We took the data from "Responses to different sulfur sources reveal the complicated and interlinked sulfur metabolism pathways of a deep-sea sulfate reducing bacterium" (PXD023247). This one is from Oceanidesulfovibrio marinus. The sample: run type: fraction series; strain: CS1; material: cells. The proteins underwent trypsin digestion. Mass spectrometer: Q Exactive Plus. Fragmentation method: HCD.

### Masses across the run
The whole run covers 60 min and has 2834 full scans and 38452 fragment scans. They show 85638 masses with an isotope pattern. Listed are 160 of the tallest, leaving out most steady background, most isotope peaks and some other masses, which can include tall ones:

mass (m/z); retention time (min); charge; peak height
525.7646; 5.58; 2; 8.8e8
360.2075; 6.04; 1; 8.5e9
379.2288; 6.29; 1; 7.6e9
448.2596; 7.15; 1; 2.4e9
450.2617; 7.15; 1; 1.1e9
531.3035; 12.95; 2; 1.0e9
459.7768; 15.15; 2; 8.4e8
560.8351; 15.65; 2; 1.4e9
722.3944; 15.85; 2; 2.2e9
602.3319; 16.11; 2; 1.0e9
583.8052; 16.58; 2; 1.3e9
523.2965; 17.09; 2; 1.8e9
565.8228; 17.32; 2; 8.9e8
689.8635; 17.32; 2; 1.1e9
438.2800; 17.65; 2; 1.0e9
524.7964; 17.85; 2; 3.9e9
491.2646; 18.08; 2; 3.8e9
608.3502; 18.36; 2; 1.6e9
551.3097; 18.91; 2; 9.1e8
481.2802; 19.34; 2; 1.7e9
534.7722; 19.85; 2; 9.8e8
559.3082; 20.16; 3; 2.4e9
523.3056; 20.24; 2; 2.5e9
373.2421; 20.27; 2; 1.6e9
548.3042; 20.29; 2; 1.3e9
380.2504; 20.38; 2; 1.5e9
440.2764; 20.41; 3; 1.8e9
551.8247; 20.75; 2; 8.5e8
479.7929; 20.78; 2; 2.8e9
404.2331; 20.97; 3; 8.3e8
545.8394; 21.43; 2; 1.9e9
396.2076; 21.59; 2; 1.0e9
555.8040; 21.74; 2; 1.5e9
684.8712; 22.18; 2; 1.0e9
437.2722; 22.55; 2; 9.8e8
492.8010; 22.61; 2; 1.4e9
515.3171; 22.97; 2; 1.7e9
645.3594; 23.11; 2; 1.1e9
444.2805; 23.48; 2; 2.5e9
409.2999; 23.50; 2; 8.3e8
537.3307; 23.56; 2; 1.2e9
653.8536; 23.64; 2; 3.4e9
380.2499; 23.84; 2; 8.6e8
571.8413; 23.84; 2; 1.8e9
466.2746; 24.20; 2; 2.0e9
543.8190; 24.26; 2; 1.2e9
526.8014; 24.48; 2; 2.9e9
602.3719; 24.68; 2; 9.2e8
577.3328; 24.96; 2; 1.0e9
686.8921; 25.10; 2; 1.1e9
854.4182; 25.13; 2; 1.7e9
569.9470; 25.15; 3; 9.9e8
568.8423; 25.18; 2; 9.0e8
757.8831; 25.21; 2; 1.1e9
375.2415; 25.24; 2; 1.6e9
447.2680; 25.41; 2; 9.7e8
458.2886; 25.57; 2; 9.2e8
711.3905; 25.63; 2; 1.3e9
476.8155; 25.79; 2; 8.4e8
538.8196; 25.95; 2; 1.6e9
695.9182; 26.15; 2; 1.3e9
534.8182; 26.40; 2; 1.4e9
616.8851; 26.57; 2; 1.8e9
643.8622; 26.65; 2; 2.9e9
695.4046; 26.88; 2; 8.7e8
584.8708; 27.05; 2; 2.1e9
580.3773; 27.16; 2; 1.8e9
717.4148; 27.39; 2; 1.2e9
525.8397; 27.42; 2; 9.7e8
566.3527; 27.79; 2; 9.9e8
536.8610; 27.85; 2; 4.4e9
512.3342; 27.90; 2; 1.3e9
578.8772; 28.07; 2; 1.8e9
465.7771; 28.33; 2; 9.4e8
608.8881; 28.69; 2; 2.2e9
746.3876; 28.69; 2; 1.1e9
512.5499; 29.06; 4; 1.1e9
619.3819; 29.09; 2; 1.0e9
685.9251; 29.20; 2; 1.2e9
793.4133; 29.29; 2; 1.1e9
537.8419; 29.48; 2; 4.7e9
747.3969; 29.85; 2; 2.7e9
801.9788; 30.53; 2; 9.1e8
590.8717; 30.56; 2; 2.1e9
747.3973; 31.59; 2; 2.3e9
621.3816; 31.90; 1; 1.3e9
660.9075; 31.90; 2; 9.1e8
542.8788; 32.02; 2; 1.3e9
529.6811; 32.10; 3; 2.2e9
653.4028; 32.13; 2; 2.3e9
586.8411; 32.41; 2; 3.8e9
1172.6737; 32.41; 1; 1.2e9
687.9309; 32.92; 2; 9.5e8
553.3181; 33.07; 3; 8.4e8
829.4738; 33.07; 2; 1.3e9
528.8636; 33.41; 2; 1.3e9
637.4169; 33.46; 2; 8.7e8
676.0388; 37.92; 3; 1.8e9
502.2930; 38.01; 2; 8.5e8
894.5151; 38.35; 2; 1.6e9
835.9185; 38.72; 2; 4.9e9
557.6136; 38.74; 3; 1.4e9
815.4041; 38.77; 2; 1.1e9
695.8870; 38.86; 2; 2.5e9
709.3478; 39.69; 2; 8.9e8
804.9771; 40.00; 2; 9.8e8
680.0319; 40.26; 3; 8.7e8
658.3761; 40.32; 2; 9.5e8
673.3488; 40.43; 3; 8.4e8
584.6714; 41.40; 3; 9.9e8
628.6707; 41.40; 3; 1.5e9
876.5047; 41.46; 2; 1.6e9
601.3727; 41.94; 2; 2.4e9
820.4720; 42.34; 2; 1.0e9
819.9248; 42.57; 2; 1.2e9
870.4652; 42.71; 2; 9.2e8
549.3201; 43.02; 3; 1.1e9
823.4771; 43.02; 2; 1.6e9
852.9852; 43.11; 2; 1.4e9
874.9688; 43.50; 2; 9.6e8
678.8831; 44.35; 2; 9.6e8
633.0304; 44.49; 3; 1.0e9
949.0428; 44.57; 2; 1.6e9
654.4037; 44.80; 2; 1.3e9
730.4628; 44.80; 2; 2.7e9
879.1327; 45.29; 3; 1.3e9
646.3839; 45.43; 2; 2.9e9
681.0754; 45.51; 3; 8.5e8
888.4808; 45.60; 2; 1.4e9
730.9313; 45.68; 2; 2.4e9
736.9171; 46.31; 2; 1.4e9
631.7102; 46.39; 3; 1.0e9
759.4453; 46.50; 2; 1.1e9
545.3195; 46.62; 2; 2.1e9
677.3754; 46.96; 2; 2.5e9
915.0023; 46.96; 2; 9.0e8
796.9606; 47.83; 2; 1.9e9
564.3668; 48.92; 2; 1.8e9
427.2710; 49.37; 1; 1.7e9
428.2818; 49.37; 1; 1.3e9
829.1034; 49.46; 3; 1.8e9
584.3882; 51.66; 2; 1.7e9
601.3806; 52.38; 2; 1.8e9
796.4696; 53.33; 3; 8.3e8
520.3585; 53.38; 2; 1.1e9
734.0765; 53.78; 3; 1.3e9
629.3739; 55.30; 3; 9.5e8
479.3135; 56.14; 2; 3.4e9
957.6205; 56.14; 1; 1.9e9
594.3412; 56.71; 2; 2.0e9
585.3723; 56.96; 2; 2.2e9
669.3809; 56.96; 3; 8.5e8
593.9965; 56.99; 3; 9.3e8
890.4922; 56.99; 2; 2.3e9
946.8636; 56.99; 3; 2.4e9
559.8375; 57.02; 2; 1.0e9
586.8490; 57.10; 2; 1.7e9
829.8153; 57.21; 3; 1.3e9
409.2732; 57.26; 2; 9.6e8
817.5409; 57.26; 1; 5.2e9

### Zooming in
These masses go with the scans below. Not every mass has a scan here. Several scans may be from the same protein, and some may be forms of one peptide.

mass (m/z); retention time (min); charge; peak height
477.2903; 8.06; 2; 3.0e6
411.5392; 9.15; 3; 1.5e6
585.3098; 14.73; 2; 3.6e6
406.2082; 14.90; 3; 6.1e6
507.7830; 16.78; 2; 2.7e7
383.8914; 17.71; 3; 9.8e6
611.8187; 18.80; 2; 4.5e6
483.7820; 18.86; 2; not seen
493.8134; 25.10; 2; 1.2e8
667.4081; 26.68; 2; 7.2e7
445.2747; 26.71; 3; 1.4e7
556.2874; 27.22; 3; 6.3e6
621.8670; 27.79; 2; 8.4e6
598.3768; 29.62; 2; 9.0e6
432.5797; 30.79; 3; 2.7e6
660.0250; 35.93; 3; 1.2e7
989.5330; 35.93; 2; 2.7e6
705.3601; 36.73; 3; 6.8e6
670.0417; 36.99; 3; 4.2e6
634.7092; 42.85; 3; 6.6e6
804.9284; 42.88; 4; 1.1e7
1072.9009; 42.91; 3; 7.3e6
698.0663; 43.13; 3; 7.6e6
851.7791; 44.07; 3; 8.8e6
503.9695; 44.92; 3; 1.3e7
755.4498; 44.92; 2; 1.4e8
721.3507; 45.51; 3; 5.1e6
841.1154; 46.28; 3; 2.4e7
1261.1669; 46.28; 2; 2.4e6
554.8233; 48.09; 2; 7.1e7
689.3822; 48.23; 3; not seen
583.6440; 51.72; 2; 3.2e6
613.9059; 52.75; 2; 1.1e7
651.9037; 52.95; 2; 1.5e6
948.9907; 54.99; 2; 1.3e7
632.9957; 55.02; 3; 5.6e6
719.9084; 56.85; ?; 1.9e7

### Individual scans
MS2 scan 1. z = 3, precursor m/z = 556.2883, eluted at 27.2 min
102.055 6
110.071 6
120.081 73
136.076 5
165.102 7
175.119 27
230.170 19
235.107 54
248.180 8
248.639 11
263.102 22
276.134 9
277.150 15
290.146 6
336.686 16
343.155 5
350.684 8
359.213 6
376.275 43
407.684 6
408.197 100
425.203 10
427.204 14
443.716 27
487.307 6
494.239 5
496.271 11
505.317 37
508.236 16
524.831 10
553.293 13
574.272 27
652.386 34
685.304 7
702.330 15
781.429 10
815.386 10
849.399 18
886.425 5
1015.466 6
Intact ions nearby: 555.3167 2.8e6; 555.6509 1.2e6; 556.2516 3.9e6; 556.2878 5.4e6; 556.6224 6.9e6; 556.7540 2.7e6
Ranked matches:
  (tmt)-EHGFDAEFEK(tmt) (0.99)
What each peak is: y1 +K(tmt) (376.275), y2 +E (505.317), y3 +F (652.386), y4 +E (781.429), b1 +(tmt)-E (359.213), b2 +H (496.271), b2++ (248.639), b3 +G (553.293), b3++ (277.150), b4++ +F (350.684), b5 +D (815.386), b5++ (408.197), b6 +A (886.425), b6++ (443.716), b7 +E (1015.466), b7++ (508.236), y2-H2O (487.307), int FD-CO (235.107), int FD (263.102), E immonium (102.055), H immonium (110.071), F immonium (120.081), whole tag (230.170)

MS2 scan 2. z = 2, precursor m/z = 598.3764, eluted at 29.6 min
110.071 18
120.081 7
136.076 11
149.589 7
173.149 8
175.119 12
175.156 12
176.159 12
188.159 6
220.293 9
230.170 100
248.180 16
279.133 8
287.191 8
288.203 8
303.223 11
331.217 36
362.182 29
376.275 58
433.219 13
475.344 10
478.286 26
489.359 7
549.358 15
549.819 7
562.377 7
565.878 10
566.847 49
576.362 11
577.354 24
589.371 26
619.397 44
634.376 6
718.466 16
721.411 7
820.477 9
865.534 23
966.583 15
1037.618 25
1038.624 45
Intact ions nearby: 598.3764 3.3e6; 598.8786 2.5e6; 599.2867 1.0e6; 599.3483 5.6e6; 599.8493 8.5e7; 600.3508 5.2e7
Ranked matches:
  (tmt)-TFVGSVK(tmt) (0.99)
What each peak is: y1 +K(tmt) (376.275), y2 +V (475.344), y3 +S (562.377), y4 +G (619.397), y5 +V (718.466), y6 +F (865.534), b1 +(tmt)-T (331.217), b2 +F (478.286), b3 +V (577.354), b4 +G (634.376), b5 +S (721.411), b6 +V (820.477), a1 (303.223), a3 (549.358), p-H2O++ (589.371), F immonium (120.081), whole tag (230.170)

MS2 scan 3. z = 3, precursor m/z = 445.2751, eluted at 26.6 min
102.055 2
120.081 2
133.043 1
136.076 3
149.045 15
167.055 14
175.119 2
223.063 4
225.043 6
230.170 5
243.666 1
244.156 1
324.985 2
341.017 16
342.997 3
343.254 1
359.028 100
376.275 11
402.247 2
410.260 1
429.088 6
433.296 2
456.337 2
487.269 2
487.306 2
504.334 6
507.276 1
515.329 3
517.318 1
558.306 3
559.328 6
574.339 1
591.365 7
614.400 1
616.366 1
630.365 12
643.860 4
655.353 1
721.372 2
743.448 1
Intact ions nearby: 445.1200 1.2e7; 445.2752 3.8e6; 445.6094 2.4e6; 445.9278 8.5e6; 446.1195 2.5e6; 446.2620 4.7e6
Ranked matches:
  (tmt)-SELALSQK(tmt) (0.99)
What each peak is: y1 +K(tmt) (376.275), y2 +Q (504.334), y3 +S (591.365), b3 +(tmt)-SEL (559.328), b4 +A (630.365), b5 +L (743.448), y2-NH3 (487.306), y2-NH3++ (244.156), y3-NH3 (574.339), E immonium (102.055), whole tag (230.170)

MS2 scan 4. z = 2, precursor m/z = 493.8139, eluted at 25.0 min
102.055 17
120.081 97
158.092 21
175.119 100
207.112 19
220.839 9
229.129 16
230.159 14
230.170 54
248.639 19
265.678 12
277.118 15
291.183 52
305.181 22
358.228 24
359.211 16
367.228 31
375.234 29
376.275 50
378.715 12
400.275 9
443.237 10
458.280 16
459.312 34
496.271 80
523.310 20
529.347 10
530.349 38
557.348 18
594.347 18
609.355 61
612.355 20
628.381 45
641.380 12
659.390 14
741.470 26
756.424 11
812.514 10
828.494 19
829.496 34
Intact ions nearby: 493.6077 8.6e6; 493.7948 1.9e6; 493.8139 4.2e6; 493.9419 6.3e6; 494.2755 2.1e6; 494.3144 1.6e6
Ranked matches:
  (tmt)-EVVALAR (0.99)
What each peak is: y1 +R (175.119), y5 (529.347), b1 +(tmt)-E (359.211), b2 +V (458.280), b3 +V (557.348), b4 +A (628.381), b5 +L (741.470), b6 +A (812.514), y1-NH3 (158.092), y2-NH3 (229.129), E immonium (102.055), whole tag (230.170)

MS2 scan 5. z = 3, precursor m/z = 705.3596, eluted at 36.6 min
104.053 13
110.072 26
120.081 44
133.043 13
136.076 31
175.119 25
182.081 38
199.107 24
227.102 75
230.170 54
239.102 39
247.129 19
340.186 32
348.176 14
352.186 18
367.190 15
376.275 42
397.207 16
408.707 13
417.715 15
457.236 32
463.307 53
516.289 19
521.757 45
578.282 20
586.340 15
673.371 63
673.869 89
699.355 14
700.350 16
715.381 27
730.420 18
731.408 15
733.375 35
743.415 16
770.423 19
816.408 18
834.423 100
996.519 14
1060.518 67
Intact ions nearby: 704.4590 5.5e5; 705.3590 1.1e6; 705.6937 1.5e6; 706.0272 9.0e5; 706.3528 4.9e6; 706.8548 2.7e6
Ranked matches:
  (tmt)-DAIADFC(cam)AGPHTIGIGNR (0.60)
  another sequence or form (0.40)
What each peak is: y1 +R (175.119), y5 (516.289), y7 +TI (730.420), y13++ (700.350), b5 (715.381), p-H2O+++ (699.355), H immonium (110.072), F immonium (120.081), C(cam) immonium (133.043), whole tag (230.170)

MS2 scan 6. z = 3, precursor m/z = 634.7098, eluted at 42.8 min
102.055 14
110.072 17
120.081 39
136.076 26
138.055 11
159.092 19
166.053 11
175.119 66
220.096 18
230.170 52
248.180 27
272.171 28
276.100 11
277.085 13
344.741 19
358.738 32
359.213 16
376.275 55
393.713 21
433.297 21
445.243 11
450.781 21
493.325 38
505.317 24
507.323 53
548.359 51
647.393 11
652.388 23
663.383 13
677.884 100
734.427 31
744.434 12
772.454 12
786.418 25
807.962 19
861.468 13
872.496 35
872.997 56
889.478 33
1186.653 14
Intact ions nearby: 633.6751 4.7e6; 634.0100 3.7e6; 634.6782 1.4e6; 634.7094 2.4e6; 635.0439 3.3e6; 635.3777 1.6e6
Ranked matches:
  (tmt)-EK(tmt)PSLPEDIFIR (0.99)
What each peak is: y1 +R (175.119), y4 +IFI (548.359), y5 +D (663.383), y7 +PE (889.478), y7++ (445.243), y10 +PSL (1186.653), y11++ +K(tmt) (772.454), b1 +(tmt)-E (359.213), b2++ +K(tmt) (358.738), b4++ +PS (450.781), b5++ +L (507.323), b8++ +PED (677.884), b9++ +I (734.427), b10++ +F (807.962), E immonium (102.055), F immonium (120.081), whole tag (230.170)

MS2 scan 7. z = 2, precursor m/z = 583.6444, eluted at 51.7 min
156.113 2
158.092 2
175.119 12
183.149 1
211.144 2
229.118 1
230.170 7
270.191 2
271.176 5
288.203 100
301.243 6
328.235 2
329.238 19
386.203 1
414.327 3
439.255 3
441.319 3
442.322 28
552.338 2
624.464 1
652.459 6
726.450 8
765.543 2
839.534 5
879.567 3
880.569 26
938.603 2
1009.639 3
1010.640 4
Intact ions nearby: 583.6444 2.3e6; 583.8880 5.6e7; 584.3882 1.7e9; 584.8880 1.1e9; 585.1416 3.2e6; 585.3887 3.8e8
Ranked matches: unassigned
Some peaks fit a peptide that may have been co-isolated: (tmt)-VIPIIDLR (2+), giving y1 (175.119), y2 (288.203), b2 (442.322), b4 (652.459), y6 (726.450), b5 (765.543), y7 (839.534), b6 (880.569)

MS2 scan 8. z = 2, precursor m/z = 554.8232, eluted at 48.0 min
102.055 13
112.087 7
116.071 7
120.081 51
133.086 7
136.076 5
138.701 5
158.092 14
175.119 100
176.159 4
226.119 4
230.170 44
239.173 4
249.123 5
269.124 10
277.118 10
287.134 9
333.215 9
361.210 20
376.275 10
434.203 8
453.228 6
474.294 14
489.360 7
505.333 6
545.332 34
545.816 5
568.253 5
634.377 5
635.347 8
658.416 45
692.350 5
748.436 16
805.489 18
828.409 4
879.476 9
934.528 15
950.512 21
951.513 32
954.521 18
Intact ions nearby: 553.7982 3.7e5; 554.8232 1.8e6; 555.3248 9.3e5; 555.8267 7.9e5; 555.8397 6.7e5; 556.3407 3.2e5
Ranked matches:
  (tmt)-MLALFER (0.99)
What each peak is: y1 +R (175.119), y5 (635.347), y6 +L (748.436), b1 +(tmt)-M (361.210), b2 +L (474.294), b3 +A (545.332), b4 +L (658.416), b5 +F (805.489), b6 +E (934.528), y1-NH3 (158.092), y2-NH3 (287.134), y3-NH3 (434.203), a1 (333.215), p-H2O++ (545.816), int FE-CO (249.123), int FE (277.118), E immonium (102.055), R-NH3 immonium (112.087), F immonium (120.081), whole tag (230.170)

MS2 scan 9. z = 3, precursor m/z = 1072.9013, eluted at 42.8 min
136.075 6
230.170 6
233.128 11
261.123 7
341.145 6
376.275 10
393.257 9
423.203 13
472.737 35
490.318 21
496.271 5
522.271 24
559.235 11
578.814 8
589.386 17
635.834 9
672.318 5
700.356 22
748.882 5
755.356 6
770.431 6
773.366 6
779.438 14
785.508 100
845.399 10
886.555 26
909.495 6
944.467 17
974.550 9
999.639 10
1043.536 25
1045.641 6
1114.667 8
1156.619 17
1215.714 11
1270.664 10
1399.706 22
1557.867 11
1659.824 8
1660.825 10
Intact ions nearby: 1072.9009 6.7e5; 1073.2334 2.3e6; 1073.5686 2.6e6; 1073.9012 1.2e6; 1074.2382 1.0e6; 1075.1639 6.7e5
Ranked matches:
  (tmt)-EHGYEVVLNEPYPSSATDLTPVVNK(tmt) (0.99)
What each peak is: y1 +K(tmt) (376.275), y2 +N (490.318), y3 +V (589.386), y5 +PV (785.508), y5++ (393.257), y6 +T (886.555), y7 +L (999.639), y8 +D (1114.667), y9 +T (1215.714), y13 (1557.867), y13++ (779.438), y15++ +PY (909.495), b2 +(tmt)-EH (496.271), b5 +GYE (845.399), b5++ (423.203), b6 +V (944.467), b6++ (472.737), b7 +V (1043.536), b7++ (522.271), b8 +L (1156.619), b8++ (578.814), b9 +N (1270.664), b9++ (635.834), b10 +E (1399.706), b10++ (700.356), b11++ +P (748.882), b12 +Y (1659.824), y13-H2O++ (770.431), int PY-CO (233.128), int PY (261.123), int NEP (341.145), int PSSATD (559.235), Y immonium (136.075), whole tag (230.170), b12 isotope (1660.825)

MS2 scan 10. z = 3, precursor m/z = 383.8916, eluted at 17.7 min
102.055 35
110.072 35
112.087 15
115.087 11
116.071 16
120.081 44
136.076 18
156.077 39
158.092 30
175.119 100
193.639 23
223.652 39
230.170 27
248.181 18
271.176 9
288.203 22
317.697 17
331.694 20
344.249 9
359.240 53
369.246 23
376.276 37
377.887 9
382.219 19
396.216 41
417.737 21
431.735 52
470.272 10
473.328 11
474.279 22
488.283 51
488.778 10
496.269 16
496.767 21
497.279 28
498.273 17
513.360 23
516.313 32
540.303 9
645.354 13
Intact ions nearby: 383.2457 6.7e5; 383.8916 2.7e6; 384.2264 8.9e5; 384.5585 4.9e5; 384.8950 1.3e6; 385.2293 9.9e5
Ranked matches:
  (tmt)-RFEEALR (0.99)
What each peak is: y1 +R (175.119), y2 +L (288.203), y3 +A (359.240), y4 +E (488.283), b1++ +(tmt)-R (193.639), b3++ +FE (331.694), b4++ +E (396.216), b5++ +A (431.735), y1-NH3 (158.092), y2-NH3 (271.176), y4-H2O (470.272), b2-NH3 (516.313), b3-NH3 (645.354), p-H2O+++ (377.887), E immonium (102.055), R-NH3 immonium (112.087), F immonium (120.081), whole tag (230.170)

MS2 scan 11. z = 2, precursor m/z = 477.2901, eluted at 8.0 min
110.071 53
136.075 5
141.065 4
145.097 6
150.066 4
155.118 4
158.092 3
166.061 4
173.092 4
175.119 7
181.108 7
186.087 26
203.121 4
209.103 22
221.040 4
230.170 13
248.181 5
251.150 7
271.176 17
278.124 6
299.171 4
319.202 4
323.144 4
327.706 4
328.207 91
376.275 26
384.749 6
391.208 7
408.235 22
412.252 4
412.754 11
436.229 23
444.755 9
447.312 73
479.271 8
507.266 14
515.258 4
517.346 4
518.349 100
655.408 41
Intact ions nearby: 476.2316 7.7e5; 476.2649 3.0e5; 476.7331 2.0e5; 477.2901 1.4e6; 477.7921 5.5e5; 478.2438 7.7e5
Ranked matches:
  NALHAAK(tmt) (0.65)
  NALAHAK(tmt) (0.10)
  another sequence or form (0.25)
These differ by one swap of neighbours.
What each peak is for the first candidate: y1 +K(tmt) (376.275), y2 +A (447.312), y3 +A (518.349), y4 +H (655.408), y4++ (328.207), y5++ +L (384.749), b2 +NA (186.087), b3 +L (299.171), b4 +H (436.229), b5 +A (507.266), a2 (158.092), a3 (271.176), a4 (408.235), a5 (479.271), int HA-CO (181.108), int HA (209.103), int LH (251.150), H immonium (110.071), whole tag (230.170)

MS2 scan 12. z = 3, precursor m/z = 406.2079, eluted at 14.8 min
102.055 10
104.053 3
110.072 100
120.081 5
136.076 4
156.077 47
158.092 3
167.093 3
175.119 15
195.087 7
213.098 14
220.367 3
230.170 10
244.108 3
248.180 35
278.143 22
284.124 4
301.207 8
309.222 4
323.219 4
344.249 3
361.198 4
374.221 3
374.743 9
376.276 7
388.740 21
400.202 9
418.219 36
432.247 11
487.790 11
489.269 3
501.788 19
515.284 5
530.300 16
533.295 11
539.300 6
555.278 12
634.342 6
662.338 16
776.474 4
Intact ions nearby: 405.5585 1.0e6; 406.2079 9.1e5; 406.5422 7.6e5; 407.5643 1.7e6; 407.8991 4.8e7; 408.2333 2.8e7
Ranked matches:
  (tmt)-AMTEHGWR (0.99)
What each peak is: y1 +R (175.119), y2 +W (361.198), y3 +G (418.219), y4 +H (555.278), y4++ (278.143), b1 +(tmt)-A (301.207), b2 +M (432.247), b3 +T (533.295), b4 +E (662.338), b5++ +H (400.202), y1-NH3 (158.092), b3-H2O (515.284), a4 (634.342), int HG-CO (167.093), int HG (195.087), int GW (244.108), E immonium (102.055), M immonium (104.053), H immonium (110.072), whole tag (230.170)

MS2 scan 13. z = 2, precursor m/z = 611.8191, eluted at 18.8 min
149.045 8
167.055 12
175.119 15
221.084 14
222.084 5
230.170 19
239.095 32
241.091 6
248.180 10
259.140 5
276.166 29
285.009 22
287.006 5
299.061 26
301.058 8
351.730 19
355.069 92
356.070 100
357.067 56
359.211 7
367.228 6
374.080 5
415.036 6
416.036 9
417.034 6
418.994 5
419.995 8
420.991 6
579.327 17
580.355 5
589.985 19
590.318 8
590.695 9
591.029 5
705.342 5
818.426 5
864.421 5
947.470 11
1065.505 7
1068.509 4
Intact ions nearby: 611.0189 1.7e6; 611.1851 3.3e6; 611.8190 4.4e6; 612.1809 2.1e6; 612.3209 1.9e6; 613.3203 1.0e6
Ranked matches:
  (tmt)-EGMGTLETR (0.90)
What each peak is: y1 +R (175.119), y2 +T (276.166), y8 (864.421), b1 +(tmt)-E (359.211), b5 (705.342), b6 +L (818.426), b7 +E (947.470), y2-NH3 (259.140), whole tag (230.170)

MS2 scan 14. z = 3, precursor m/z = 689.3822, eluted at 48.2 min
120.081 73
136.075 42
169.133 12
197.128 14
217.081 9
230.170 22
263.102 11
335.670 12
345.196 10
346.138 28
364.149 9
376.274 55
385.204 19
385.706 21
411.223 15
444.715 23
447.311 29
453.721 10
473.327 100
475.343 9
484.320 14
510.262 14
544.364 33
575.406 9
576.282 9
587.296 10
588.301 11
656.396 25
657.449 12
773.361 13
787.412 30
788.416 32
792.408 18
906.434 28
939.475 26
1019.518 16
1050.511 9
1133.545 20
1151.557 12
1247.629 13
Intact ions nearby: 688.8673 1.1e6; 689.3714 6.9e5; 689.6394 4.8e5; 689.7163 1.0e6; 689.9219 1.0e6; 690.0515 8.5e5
Ranked matches:
  (tmt)-WMEETLRDRELK(tmt) at M+2 (0.50)
  another sequence or form (0.50)
What each peak is: y1 +K(tmt) (376.274), b5 (906.434), b6 +L (1019.518), b7++ +R (588.301), whole tag (230.170)

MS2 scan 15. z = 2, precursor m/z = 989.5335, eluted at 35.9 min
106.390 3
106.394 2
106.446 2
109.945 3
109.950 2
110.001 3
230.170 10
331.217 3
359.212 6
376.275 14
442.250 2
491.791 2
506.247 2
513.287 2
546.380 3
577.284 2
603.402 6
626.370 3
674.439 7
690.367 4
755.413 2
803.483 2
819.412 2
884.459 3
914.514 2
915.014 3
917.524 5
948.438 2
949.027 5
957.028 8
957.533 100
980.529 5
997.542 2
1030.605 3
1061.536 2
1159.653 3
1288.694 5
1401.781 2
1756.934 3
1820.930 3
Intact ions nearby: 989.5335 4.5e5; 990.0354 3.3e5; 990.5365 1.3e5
Ranked matches:
  (tmt)-EM(ox)AIEEINEAGGIK(tmt) (0.99)
What each peak is: y1 +K(tmt) (376.275), y3 +GI (546.380), y4 +G (603.402), y5 +A (674.439), y6 +E (803.483), y7 +N (917.524), y8 +I (1030.605), y9 +E (1159.653), y10 +E (1288.694), y11 +I (1401.781), b1 +(tmt)-E (359.212), b2 +M(ox) (506.247), b3 +A (577.284), b4 +I (690.367), b5 +E (819.412), b7 +EI (1061.536), b2-CH4SO (442.250), b3-CH4SO (513.287), b4-CH4SO (626.370), b5-CH4SO (755.413), b6-CH4SO (884.459), b7-CH4SO (997.542), a1 (331.217), p-CH4SO++ (957.533), p-H2O++ (980.529), whole tag (230.170)

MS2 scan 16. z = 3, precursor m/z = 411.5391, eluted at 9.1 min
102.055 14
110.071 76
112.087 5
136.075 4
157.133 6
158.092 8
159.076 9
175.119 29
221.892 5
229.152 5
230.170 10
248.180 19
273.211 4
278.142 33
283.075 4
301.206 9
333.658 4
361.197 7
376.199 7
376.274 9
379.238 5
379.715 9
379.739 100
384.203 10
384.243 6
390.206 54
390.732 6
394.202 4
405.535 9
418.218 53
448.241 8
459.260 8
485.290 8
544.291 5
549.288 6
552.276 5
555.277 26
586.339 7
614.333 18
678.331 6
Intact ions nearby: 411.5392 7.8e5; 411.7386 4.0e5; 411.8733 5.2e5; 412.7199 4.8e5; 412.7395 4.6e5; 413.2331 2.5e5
Compared with scan 12, this peptide measures about 15.99 Da heavier. Shared peaks include that scan's b1, y1, y2, y3, y4 and y4++. Moved by the same mass: scan 12's b2 to 448.241, b3 to 549.288, b4 to 678.331.
Ranked matches:
  (tmt)-AM(ox)TEHGWR (0.99)
What each peak is: y1 +R (175.119), y2 +W (361.197), y3 +G (418.218), y4 +H (555.277), y4++ (278.142), b1 +(tmt)-A (301.206), b2 +M(ox) (448.241), b3 +T (549.288), b4 +E (678.331), y1-NH3 (158.092), y5-H2O++ (333.658), b2-CH4SO (384.243), b3-CH4SO (485.290), b4-CH4SO (614.333), a1 (273.211), p-CH4SO+++ (390.206), p-H2O+++ (405.535), E immonium (102.055), H immonium (110.071), R-NH3 immonium (112.087), whole tag (230.170)

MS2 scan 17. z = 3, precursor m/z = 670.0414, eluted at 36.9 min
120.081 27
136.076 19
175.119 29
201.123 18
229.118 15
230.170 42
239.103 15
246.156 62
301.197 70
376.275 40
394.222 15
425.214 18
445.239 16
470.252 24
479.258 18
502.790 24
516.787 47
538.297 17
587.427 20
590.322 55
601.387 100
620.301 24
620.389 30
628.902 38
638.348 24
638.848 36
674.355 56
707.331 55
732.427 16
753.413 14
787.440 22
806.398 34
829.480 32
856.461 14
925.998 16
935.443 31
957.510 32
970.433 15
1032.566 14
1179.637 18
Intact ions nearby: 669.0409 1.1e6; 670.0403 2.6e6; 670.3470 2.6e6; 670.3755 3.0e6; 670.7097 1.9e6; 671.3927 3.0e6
Ranked matches:
  (tmt)-REGYTPVFPMPQK(tmt) (0.90)
What each peak is: y1 +K(tmt) (376.275), y3 +PQ (601.387), y3++ (301.197), y4 +M (732.427), y5 +P (829.480), b7 (1032.566), b7++ (516.787), b8 +F (1179.637), b8++ (590.322), b9++ +P (638.848), F immonium (120.081), Y immonium (136.076), whole tag (230.170)
Another precursor seems to contribute: (tmt)-SEIDLSTVEVSSTADAR (3+), giving y1 (175.119), y2 (246.156), y6 (620.301), b4 (674.355), y7 (707.331), b5 (787.440), y8 (806.398), y9 (935.443)

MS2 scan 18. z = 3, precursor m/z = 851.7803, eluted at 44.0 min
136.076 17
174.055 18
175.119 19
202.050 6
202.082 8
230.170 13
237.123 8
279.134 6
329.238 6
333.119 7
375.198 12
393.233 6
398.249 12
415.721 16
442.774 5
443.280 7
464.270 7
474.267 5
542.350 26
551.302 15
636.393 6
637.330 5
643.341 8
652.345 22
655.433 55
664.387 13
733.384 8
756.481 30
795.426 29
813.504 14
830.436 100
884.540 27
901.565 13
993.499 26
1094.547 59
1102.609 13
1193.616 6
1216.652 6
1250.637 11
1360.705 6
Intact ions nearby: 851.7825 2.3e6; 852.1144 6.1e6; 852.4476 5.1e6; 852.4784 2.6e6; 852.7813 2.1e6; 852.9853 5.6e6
Ranked matches:
  (tmt)-VNVITGAW(diox)NSGVTYPSTAVAER (0.90)
What each peak is: y1 +R (175.119), y3 +AE (375.198), y4 +V (474.267), y7 +STA (733.384), y8 +P (830.436), y8++ (415.721), y9 +Y (993.499), y10 +T (1094.547), y11 +V (1193.616), y12 +G (1250.637), b1 +(tmt)-V (329.238), b2 +N (443.280), b3 +V (542.350), b4 +I (655.433), b5 +T (756.481), b6 +G (813.504), b7 +A (884.540), b8 +W(diox) (1102.609), b9 +N (1216.652), b11 +SG (1360.705), int NS (202.082), int W(diox)N (333.119), Y immonium (136.076), whole tag (230.170)

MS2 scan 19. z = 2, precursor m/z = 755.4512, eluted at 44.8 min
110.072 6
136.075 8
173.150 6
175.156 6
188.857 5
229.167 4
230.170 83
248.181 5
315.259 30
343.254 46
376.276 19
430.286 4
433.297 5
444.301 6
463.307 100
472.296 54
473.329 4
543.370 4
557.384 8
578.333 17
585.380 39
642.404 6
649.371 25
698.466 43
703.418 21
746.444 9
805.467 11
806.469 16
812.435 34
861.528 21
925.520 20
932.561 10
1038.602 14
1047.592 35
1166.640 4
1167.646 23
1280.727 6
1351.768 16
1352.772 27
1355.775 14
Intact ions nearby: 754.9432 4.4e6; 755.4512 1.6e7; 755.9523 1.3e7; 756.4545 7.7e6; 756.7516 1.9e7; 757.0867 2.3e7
Ranked matches:
  (tmt)-IELLYADSK(tmt) (0.99)
What each peak is: y1 +K(tmt) (376.276), y2 +S (463.307), y3 +D (578.333), y4 +A (649.371), y5 +Y (812.435), y6 +L (925.520), y7 +L (1038.602), y8 +E (1167.646), b1 +(tmt)-I (343.254), b2 +E (472.296), b3 +L (585.380), b4 +L (698.466), b5 +Y (861.528), b6 +A (932.561), b7 +D (1047.592), a1 (315.259), a2 (444.301), a3 (557.384), p-H2O++ (746.444), Y immonium (136.075), whole tag (230.170)

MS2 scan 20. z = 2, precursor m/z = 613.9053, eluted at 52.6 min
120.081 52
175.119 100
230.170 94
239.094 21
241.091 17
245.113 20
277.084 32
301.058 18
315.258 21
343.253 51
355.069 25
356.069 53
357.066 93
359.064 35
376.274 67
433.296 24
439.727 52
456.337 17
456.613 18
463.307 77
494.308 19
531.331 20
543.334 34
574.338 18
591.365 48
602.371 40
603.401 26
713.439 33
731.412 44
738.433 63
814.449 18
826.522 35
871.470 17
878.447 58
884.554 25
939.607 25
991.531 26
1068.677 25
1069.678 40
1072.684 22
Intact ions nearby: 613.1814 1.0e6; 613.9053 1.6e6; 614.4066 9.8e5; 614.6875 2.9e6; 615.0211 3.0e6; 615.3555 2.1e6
Ranked matches:
  (tmt)-LIEQILLR (0.99)
What each peak is: y1 +R (175.119), y7 (884.554), b1 +(tmt)-L (343.253), b2 +I (456.337), b4 +EQ (713.439), b5 +I (826.522), b6 +L (939.607), a1 (315.258), whole tag (230.170)
Another precursor seems to contribute: (tmt)-TSLAEM(ox)LLFQSK(tmt) (3+), giving y1 (376.274), y2 (463.307), b3 (531.331), y3 (591.365), b4 (602.371), b5 (731.412), y4 (738.433), b6 (878.447), b7 (991.531)

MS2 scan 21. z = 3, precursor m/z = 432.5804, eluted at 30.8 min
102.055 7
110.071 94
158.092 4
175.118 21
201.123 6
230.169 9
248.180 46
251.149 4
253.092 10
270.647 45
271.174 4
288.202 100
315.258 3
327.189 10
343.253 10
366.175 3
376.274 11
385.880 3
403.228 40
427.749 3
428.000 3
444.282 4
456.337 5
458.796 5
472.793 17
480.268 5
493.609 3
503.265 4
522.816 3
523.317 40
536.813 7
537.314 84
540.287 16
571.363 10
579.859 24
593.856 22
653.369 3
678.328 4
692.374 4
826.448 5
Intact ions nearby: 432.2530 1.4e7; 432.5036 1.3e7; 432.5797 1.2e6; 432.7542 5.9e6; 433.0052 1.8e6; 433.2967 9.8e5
Ranked matches:
  (tmt)-EFGDELK(tmt) (0.60)
  another sequence or form (0.40)
What each peak is: y1 +K(tmt) (376.274), b4 (678.328), E immonium (102.055), whole tag (230.169)

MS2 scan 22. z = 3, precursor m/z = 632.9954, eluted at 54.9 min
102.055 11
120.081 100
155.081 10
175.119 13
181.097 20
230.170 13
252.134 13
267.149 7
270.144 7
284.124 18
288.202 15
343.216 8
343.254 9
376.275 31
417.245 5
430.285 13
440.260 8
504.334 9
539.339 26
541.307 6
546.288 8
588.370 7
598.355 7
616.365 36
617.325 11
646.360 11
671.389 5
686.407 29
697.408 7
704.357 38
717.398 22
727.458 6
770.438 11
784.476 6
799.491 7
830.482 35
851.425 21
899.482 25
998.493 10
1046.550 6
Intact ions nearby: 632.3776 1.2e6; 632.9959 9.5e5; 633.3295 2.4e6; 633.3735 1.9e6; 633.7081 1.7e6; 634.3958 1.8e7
Ranked matches:
  (tmt)-ISWPGEFFSAEEIR (0.99)
What each peak is: y1 +R (175.119), y2 +I (288.202), y3 +E (417.245), y4 +E (546.288), y5 +A (617.325), y6 +S (704.357), y7 +F (851.425), y8 +F (998.493), b1 +(tmt)-I (343.254), b2 +S (430.285), b3 +W (616.365), b5 +PG (770.438), b6 +E (899.482), b7 +F (1046.550), b3-H2O (598.355), a3 (588.370), int PG (155.081), int PGE (284.124), E immonium (102.055), F immonium (120.081), whole tag (230.170)

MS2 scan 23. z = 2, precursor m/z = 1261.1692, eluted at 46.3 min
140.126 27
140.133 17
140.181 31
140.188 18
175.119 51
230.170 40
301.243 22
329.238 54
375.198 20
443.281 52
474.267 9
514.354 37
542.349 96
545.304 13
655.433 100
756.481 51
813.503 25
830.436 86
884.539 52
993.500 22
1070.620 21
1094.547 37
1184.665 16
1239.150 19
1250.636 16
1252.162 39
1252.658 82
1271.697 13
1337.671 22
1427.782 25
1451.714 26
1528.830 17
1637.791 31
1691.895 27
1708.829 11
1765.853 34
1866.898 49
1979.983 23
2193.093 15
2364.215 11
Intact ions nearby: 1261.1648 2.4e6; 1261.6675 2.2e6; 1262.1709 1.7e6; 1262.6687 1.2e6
Compared with scan 18, this peptide measures about 32.00 Da lighter. Shared peaks include scan 18's b7, y1, y3, y4, y8, y9, y10 and y12. Moved by the same mass: scan 18's b8 to 1070.620, b9 to 1184.665.
Ranked matches:
  (tmt)-VNVITGAWNSGVTYPSTAVAER (0.99)
What each peak is: y1 +R (175.119), y3 +AE (375.198), y4 +V (474.267), y5 +A (545.304), y8 +PST (830.436), y9 +Y (993.500), y10 +T (1094.547), y12 +GV (1250.636), y13 +S (1337.671), y14 +N (1451.714), y15 +W (1637.791), y16 +A (1708.829), y17 +G (1765.853), y18 +T (1866.898), y19 +I (1979.983), y21 +NV (2193.093), b1 +(tmt)-V (329.238), b2 +N (443.281), b3 +V (542.349), b4 +I (655.433), b5 +T (756.481), b6 +G (813.503), b7 +A (884.539), b8 +W (1070.620), b9 +N (1184.665), b10 +S (1271.697), b12 +GV (1427.782), b13 +T (1528.830), b14 +Y (1691.895), a1 (301.243), a3 (514.354), p-H2O++ (1252.162), p-NH3++ (1252.658), whole tag (230.170)

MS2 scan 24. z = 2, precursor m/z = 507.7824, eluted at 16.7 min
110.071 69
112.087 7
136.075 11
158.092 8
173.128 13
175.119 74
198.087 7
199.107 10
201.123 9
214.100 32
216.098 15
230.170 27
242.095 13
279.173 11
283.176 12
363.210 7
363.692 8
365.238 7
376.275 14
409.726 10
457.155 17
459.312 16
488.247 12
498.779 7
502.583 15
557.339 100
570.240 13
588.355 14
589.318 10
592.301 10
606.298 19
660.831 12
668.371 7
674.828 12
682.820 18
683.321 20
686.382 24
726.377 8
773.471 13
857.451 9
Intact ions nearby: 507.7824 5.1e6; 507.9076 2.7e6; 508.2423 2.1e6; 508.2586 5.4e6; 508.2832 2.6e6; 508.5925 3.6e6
Ranked matches:
  AGSLEPTAIR (0.75)
  another sequence or form (0.25)
What each peak is: y1 +R (175.119), y5 (557.339), y5++ (279.173), y6 +E (686.382), b3 +AGS (216.098), y1-NH3 (158.092), y6-H2O (668.371), b3-H2O (198.087), p-H2O++ (498.779), R-NH3 immonium (112.087)

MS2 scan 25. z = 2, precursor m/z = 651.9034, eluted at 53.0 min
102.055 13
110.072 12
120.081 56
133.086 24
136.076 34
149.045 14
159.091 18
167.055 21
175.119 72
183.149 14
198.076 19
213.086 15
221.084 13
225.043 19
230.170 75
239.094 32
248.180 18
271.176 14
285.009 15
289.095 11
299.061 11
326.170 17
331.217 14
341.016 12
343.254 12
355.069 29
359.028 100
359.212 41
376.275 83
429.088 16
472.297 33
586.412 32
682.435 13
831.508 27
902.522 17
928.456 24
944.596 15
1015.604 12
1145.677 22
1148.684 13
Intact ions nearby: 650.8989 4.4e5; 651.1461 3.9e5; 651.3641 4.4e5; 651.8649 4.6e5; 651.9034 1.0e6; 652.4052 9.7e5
Ranked matches:
  (tmt)-ELPIYGLLR (0.99)
What each peak is: y1 +R (175.119), y7 (831.508), y8 +L (944.596), b1 +(tmt)-E (359.212), b2 +L (472.297), b4 +PI (682.435), b6 +YG (902.522), b7 +L (1015.604), y2-NH3 (271.176), a1 (331.217), E immonium (102.055), Y immonium (136.076), whole tag (230.170)

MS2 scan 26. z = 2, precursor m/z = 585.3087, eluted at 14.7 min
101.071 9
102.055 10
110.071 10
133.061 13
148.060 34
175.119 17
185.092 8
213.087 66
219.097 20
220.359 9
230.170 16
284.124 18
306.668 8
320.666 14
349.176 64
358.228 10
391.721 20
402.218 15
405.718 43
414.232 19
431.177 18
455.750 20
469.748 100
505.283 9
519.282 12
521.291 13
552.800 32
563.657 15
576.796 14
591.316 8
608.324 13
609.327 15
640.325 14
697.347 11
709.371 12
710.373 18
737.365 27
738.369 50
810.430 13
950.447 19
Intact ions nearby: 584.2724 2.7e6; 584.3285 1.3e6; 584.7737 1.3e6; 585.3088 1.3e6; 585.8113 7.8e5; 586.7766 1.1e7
Ranked matches:
  (tmt)-GDTHGLQVN (0.98)
What each peak is: y1 +N (133.061), b2 +(tmt)-GD (402.218), b4 +TH (640.325), b4++ (320.666), b5 +G (697.347), b5++ (349.176), b6 +L (810.430), b6++ (405.718), b7++ +Q (469.748), b8++ +V (519.282), p-NH3++ (576.796), Q immonium (101.071), H immonium (110.071), whole tag (230.170)

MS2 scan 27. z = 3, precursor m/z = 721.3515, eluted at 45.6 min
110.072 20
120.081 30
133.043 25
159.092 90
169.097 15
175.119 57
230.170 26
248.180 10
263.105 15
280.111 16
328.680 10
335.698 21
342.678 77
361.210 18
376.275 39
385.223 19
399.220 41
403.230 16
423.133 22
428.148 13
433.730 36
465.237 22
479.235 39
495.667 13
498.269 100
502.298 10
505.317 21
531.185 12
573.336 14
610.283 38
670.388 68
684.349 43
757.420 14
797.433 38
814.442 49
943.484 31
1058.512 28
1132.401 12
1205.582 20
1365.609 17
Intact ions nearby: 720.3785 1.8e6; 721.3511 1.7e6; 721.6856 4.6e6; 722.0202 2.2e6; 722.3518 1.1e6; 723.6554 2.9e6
Ranked matches:
  (tmt)-MHWLC(cam)FDEGSPAVLDR (0.99)
What each peak is: y1 +R (175.119), y3 +LD (403.230), y4 +V (502.298), y5 +A (573.336), y6 +P (670.388), y6++ (335.698), y7 +S (757.420), y8 +G (814.442), y9 +E (943.484), y10 +D (1058.512), y11 +F (1205.582), y12 +C(cam) (1365.609), b1 +(tmt)-M (361.210), b2 +H (498.269), b3 +W (684.349), b3++ (342.678), b4 +L (797.433), b4++ (399.220), b5++ +C(cam) (479.235), b7++ +FD (610.283), y3-H2O (385.223), int PA (169.097), int FD (263.105), int C(cam)FD (423.133), H immonium (110.072), F immonium (120.081), C(cam) immonium (133.043), W immonium (159.092), whole tag (230.170)

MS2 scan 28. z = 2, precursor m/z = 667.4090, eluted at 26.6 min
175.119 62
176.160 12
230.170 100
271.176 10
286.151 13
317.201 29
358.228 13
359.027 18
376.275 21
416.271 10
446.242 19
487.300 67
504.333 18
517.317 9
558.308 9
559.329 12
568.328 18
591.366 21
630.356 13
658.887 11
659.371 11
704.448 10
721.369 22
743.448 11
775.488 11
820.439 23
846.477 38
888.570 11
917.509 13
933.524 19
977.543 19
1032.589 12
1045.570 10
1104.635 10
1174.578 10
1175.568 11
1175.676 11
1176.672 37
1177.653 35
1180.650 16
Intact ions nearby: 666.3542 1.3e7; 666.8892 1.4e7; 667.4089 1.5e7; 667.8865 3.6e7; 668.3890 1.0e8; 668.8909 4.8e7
The same neutral mass as scan 3, at another charge and at about the same time. The peaks in common include scan 3's b3, b5, y1, y2 and y3.
Ranked matches:
  (tmt)-SELALSQK(tmt) (0.99)
What each peak is: y1 +K(tmt) (376.275), y2 +Q (504.333), y3 +S (591.366), y4 +L (704.448), y5 +A (775.488), y6 +L (888.570), b1 +(tmt)-S (317.201), b2 +E (446.242), b3 +L (559.329), b5 +AL (743.448), p-NH3++ (658.887), whole tag (230.170)
Another precursor seems to contribute: (tmt)-SVTITDAQIR (2+), giving y1 (175.119), b2 (416.271), y4 (487.300), b3 (517.317), b6 (846.477), b7 (917.509), b8 (1045.570)

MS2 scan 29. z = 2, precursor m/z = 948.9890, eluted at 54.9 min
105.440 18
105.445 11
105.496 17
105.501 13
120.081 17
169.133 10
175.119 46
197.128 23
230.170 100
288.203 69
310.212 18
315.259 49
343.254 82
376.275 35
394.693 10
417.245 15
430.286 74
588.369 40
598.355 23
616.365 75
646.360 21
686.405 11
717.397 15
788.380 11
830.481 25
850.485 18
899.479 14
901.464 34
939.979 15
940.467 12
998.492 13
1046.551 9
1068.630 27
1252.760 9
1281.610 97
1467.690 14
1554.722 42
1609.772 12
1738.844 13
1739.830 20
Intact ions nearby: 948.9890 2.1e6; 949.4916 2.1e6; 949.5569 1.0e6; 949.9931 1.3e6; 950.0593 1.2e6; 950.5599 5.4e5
The same neutral mass as scan 22, at another charge and at about the same time. The peaks in common include scan 22's b2, b3, b6, b7, y1, y2, y3 and y8.
Ranked matches:
  (tmt)-ISWPGEFFSAEEIR (0.99)
What each peak is: y1 +R (175.119), y2 +I (288.203), y3 +E (417.245), y8 (998.492), y11 +PGE (1281.610), y12 +W (1467.690), y13 +S (1554.722), b1 +(tmt)-I (343.254), b2 +S (430.286), b3 +W (616.365), b6 +PGE (899.479), b7 +F (1046.551), b12 (1609.772), b3-H2O (598.355), a1 (315.259), a3 (588.369), p-H2O++ (939.979), p-NH3++ (940.467), F immonium (120.081), whole tag (230.170)
Another precursor seems to contribute: (tmt)-TLSDALPTAIFYK(tmt) (2+), giving y1 (376.275), b4 (646.360), y3 (686.405), b5 (717.397), b6 (830.481), y7 (1068.630)

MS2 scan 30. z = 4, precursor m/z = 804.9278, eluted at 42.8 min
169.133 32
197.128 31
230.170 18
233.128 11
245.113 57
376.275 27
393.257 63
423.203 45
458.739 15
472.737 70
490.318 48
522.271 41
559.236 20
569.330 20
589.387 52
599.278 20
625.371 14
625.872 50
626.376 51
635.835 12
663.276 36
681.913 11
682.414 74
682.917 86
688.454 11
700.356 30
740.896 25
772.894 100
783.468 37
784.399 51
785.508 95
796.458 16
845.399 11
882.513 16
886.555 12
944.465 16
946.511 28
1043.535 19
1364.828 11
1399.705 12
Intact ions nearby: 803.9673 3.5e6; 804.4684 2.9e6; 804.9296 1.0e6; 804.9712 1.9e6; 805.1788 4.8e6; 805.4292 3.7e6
The same neutral mass as scan 9, at another charge and at about the same time. The peaks in common include that scan's b10, b10++, y1, y2, y3, y5, y5++ and y6.
Ranked matches:
  (tmt)-EHGYEVVLNEPYPSSATDLTPVVNK(tmt) (0.90)
What each peak is: y1 +K(tmt) (376.275), y2 +N (490.318), y3 +V (589.387), y4 +V (688.454), y5 +P (785.508), y5++ (393.257), y6 +T (886.555), b5 (845.399), b5++ (423.203), b6 +V (944.465), b6++ (472.737), b7 +V (1043.535), b7++ (522.271), b9++ +LN (635.835), b10 +E (1399.705), b10++ (700.356), int PV-CO (169.133), int PV (197.128), int PSSATD (559.236), whole tag (230.170)

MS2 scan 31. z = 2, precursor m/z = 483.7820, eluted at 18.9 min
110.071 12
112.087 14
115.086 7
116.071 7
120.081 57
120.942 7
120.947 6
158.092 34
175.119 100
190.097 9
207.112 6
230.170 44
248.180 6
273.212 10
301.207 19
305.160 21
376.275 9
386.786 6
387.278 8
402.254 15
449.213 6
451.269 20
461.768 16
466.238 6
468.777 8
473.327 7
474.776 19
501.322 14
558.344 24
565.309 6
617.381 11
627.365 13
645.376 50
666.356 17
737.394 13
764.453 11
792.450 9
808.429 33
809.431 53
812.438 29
Ranked matches:
  (tmt)-ATVGSFR (0.99)
What each peak is: y1 +R (175.119), y4 +GSF (466.238), y5 +V (565.309), y6 +T (666.356), b1 +(tmt)-A (301.207), b2 +T (402.254), b3 +V (501.322), b4 +G (558.344), b5 +S (645.376), b6 +F (792.450), y1-NH3 (158.092), y2-NH3 (305.160), y4-NH3 (449.213), b5-H2O (627.365), a1 (273.212), a3 (473.327), a5 (617.381), a6 (764.453), p-H2O++ (474.776), R-NH3 immonium (112.087), F immonium (120.081), whole tag (230.170)

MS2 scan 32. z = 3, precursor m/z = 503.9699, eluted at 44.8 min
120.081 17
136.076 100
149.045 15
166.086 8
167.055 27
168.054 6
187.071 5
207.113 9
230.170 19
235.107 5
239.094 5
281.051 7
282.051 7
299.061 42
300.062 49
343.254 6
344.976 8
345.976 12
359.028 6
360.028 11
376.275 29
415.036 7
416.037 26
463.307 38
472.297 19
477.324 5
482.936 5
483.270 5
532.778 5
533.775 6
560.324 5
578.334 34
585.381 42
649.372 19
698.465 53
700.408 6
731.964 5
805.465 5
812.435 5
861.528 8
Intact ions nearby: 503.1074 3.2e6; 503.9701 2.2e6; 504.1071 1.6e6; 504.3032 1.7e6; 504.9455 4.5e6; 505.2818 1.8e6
Same neutral mass as scan 19, at another charge and at about the same time. Shared peaks include scan 19's b3, b4, b5, y1, y2, y3, y4 and y5.
Ranked matches:
  (tmt)-IELLYADSK(tmt) (0.99)
What each peak is: y1 +K(tmt) (376.275), y2 +S (463.307), y3 +D (578.334), y4 +A (649.372), y5 +Y (812.435), b1 +(tmt)-I (343.254), b2 +E (472.297), b3 +L (585.381), b4 +L (698.465), b5 +Y (861.528), y3-H2O (560.324), int AD (187.071), int YA-CO (207.113), int YA (235.107), Y immonium (136.076), whole tag (230.170)

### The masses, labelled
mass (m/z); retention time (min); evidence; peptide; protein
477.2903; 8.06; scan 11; NALHAAK(tmt) (uncertain); -
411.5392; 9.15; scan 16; (tmt)-AM(ox)TEHGWR; histidine kinase (A0ABX6NKQ4)
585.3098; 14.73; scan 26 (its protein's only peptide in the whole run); (tmt)-GDTHGLQVN; Chemotaxis protein (A0ABX6NDN5) (rests on one peptide)
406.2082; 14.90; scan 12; (tmt)-AMTEHGWR; histidine kinase (A0ABX6NKQ4)
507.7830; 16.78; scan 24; AGSLEPTAIR (uncertain); ABC transporter substrate-binding protein (A0ABX6NI48), if the peptide is right
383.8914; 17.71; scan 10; (tmt)-RFEEALR; histidine kinase (A0ABX6NKQ4)
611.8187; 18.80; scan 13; (tmt)-EGMGTLETR; histidine kinase (A0ABX6NKQ4)
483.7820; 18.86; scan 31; (tmt)-ATVGSFR; Nodulation protein B (A0ABX6NCE9)
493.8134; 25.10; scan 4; (tmt)-EVVALAR; TIGR00725 family protein (A0ABX6NEU0)
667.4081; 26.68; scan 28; (tmt)-SELALSQK(tmt); TIGR00725 family protein (A0ABX6NEU0)
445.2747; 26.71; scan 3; (tmt)-SELALSQK(tmt); TIGR00725 family protein (A0ABX6NEU0)
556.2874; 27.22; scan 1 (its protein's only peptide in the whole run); (tmt)-EHGFDAEFEK(tmt); MarR family transcriptional regulator (A0ABX6NJE0) (rests on one peptide)
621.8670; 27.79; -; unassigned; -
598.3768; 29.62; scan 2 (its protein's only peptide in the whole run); (tmt)-TFVGSVK(tmt); Integration host factor subunit beta (A0A6P1ZEJ2) (rests on one peptide)
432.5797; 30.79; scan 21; (tmt)-EFGDELK(tmt) (uncertain); ABC transporter substrate-binding protein (A0ABX6NI48), if the peptide is right
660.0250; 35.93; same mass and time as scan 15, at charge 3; (tmt)-EM(ox)AIEEINEAGGIK(tmt); ABC transporter substrate-binding protein (A0ABX6NI48)
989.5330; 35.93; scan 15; (tmt)-EM(ox)AIEEINEAGGIK(tmt); ABC transporter substrate-binding protein (A0ABX6NI48)
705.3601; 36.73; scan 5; (tmt)-DAIADFC(cam)AGPHTIGIGNR (uncertain); Uncharacterized protein (A0A6P1ZLJ4), if the peptide is right
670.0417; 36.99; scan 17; (tmt)-REGYTPVFPMPQK(tmt); ABC transporter substrate-binding protein (A0ABX6NI48)
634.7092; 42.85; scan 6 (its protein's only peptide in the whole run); (tmt)-EK(tmt)PSLPEDIFIR; AlgX/AlgJ SGNH hydrolase-like domain-containing protein (A0A6P1ZL26) (rests on one peptide)
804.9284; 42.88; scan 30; (tmt)-EHGYEVVLNEPYPSSATDLTPVVNK(tmt); ABC transporter substrate-binding protein (A0ABX6NI48)
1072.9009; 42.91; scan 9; (tmt)-EHGYEVVLNEPYPSSATDLTPVVNK(tmt); ABC transporter substrate-binding protein (A0ABX6NI48)
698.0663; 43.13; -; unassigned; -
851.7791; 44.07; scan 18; (tmt)-VNVITGAW(diox)NSGVTYPSTAVAER; ABC transporter substrate-binding protein (A0ABX6NI48)
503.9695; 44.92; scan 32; (tmt)-IELLYADSK(tmt); ABC transporter substrate-binding protein (A0ABX6NI48)
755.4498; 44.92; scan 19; (tmt)-IELLYADSK(tmt); ABC transporter substrate-binding protein (A0ABX6NI48)
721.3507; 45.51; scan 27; (tmt)-MHWLC(cam)FDEGSPAVLDR; Nodulation protein B (A0ABX6NCE9)
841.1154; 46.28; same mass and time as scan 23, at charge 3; (tmt)-VNVITGAWNSGVTYPSTAVAER; ABC transporter substrate-binding protein (A0ABX6NI48)
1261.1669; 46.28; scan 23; (tmt)-VNVITGAWNSGVTYPSTAVAER; ABC transporter substrate-binding protein (A0ABX6NI48)
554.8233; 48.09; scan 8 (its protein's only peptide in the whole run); (tmt)-MLALFER; Phosphoesterase (A0A6P1ZMM7) (rests on one peptide)
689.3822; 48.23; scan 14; (tmt)-WMEETLRDRELK(tmt) at M+2 (only a guess); histidine kinase (A0ABX6NKQ4), if the peptide is right
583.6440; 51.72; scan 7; unassigned; -
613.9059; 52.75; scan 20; (tmt)-LIEQILLR; histidine kinase (A0ABX6NKQ4)
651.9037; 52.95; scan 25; (tmt)-ELPIYGLLR; Nodulation protein B (A0ABX6NCE9)
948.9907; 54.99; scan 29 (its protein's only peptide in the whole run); (tmt)-ISWPGEFFSAEEIR; Nucleoside 2-deoxyribosyltransferase (A0ABX6NL06) (rests on one peptide)
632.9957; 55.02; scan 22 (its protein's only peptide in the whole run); (tmt)-ISWPGEFFSAEEIR; Nucleoside 2-deoxyribosyltransferase (A0ABX6NL06) (rests on one peptide)
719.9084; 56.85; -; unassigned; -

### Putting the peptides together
- Scans 3, 4 and 28: 2 peptides of TIGR00725 family protein (E8L03_03845, A0ABX6NEU0). These scans cover residues 111-118 and 122-128 of its 155 residues.
- Scans 9, 15, 17, 18, 19, 23, 30 and 32: 5 peptides of ABC transporter substrate-binding protein (E8L03_12700, A0ABX6NI48). These scans cover residues 54-67, 74-82, 101-122, 200-224 and 399-411 of its 411 residues. Scans 21 and 24 may belong here too.
- Scans 10, 12, 13, 16 and 20: 4 peptides of histidine kinase (E8L03_18535, A0ABX6NKQ4). These scans cover residues 160-166, 509-516, 625-633 and 744-751 of its 1316 residues. Scan 14 may belong here too.
- Scans 25, 27 and 31: 3 peptides of Nodulation protein B (E8L03_01855, A0ABX6NCE9). These scans cover residues 80-88, 205-211 and 340-355 of its 531 residues.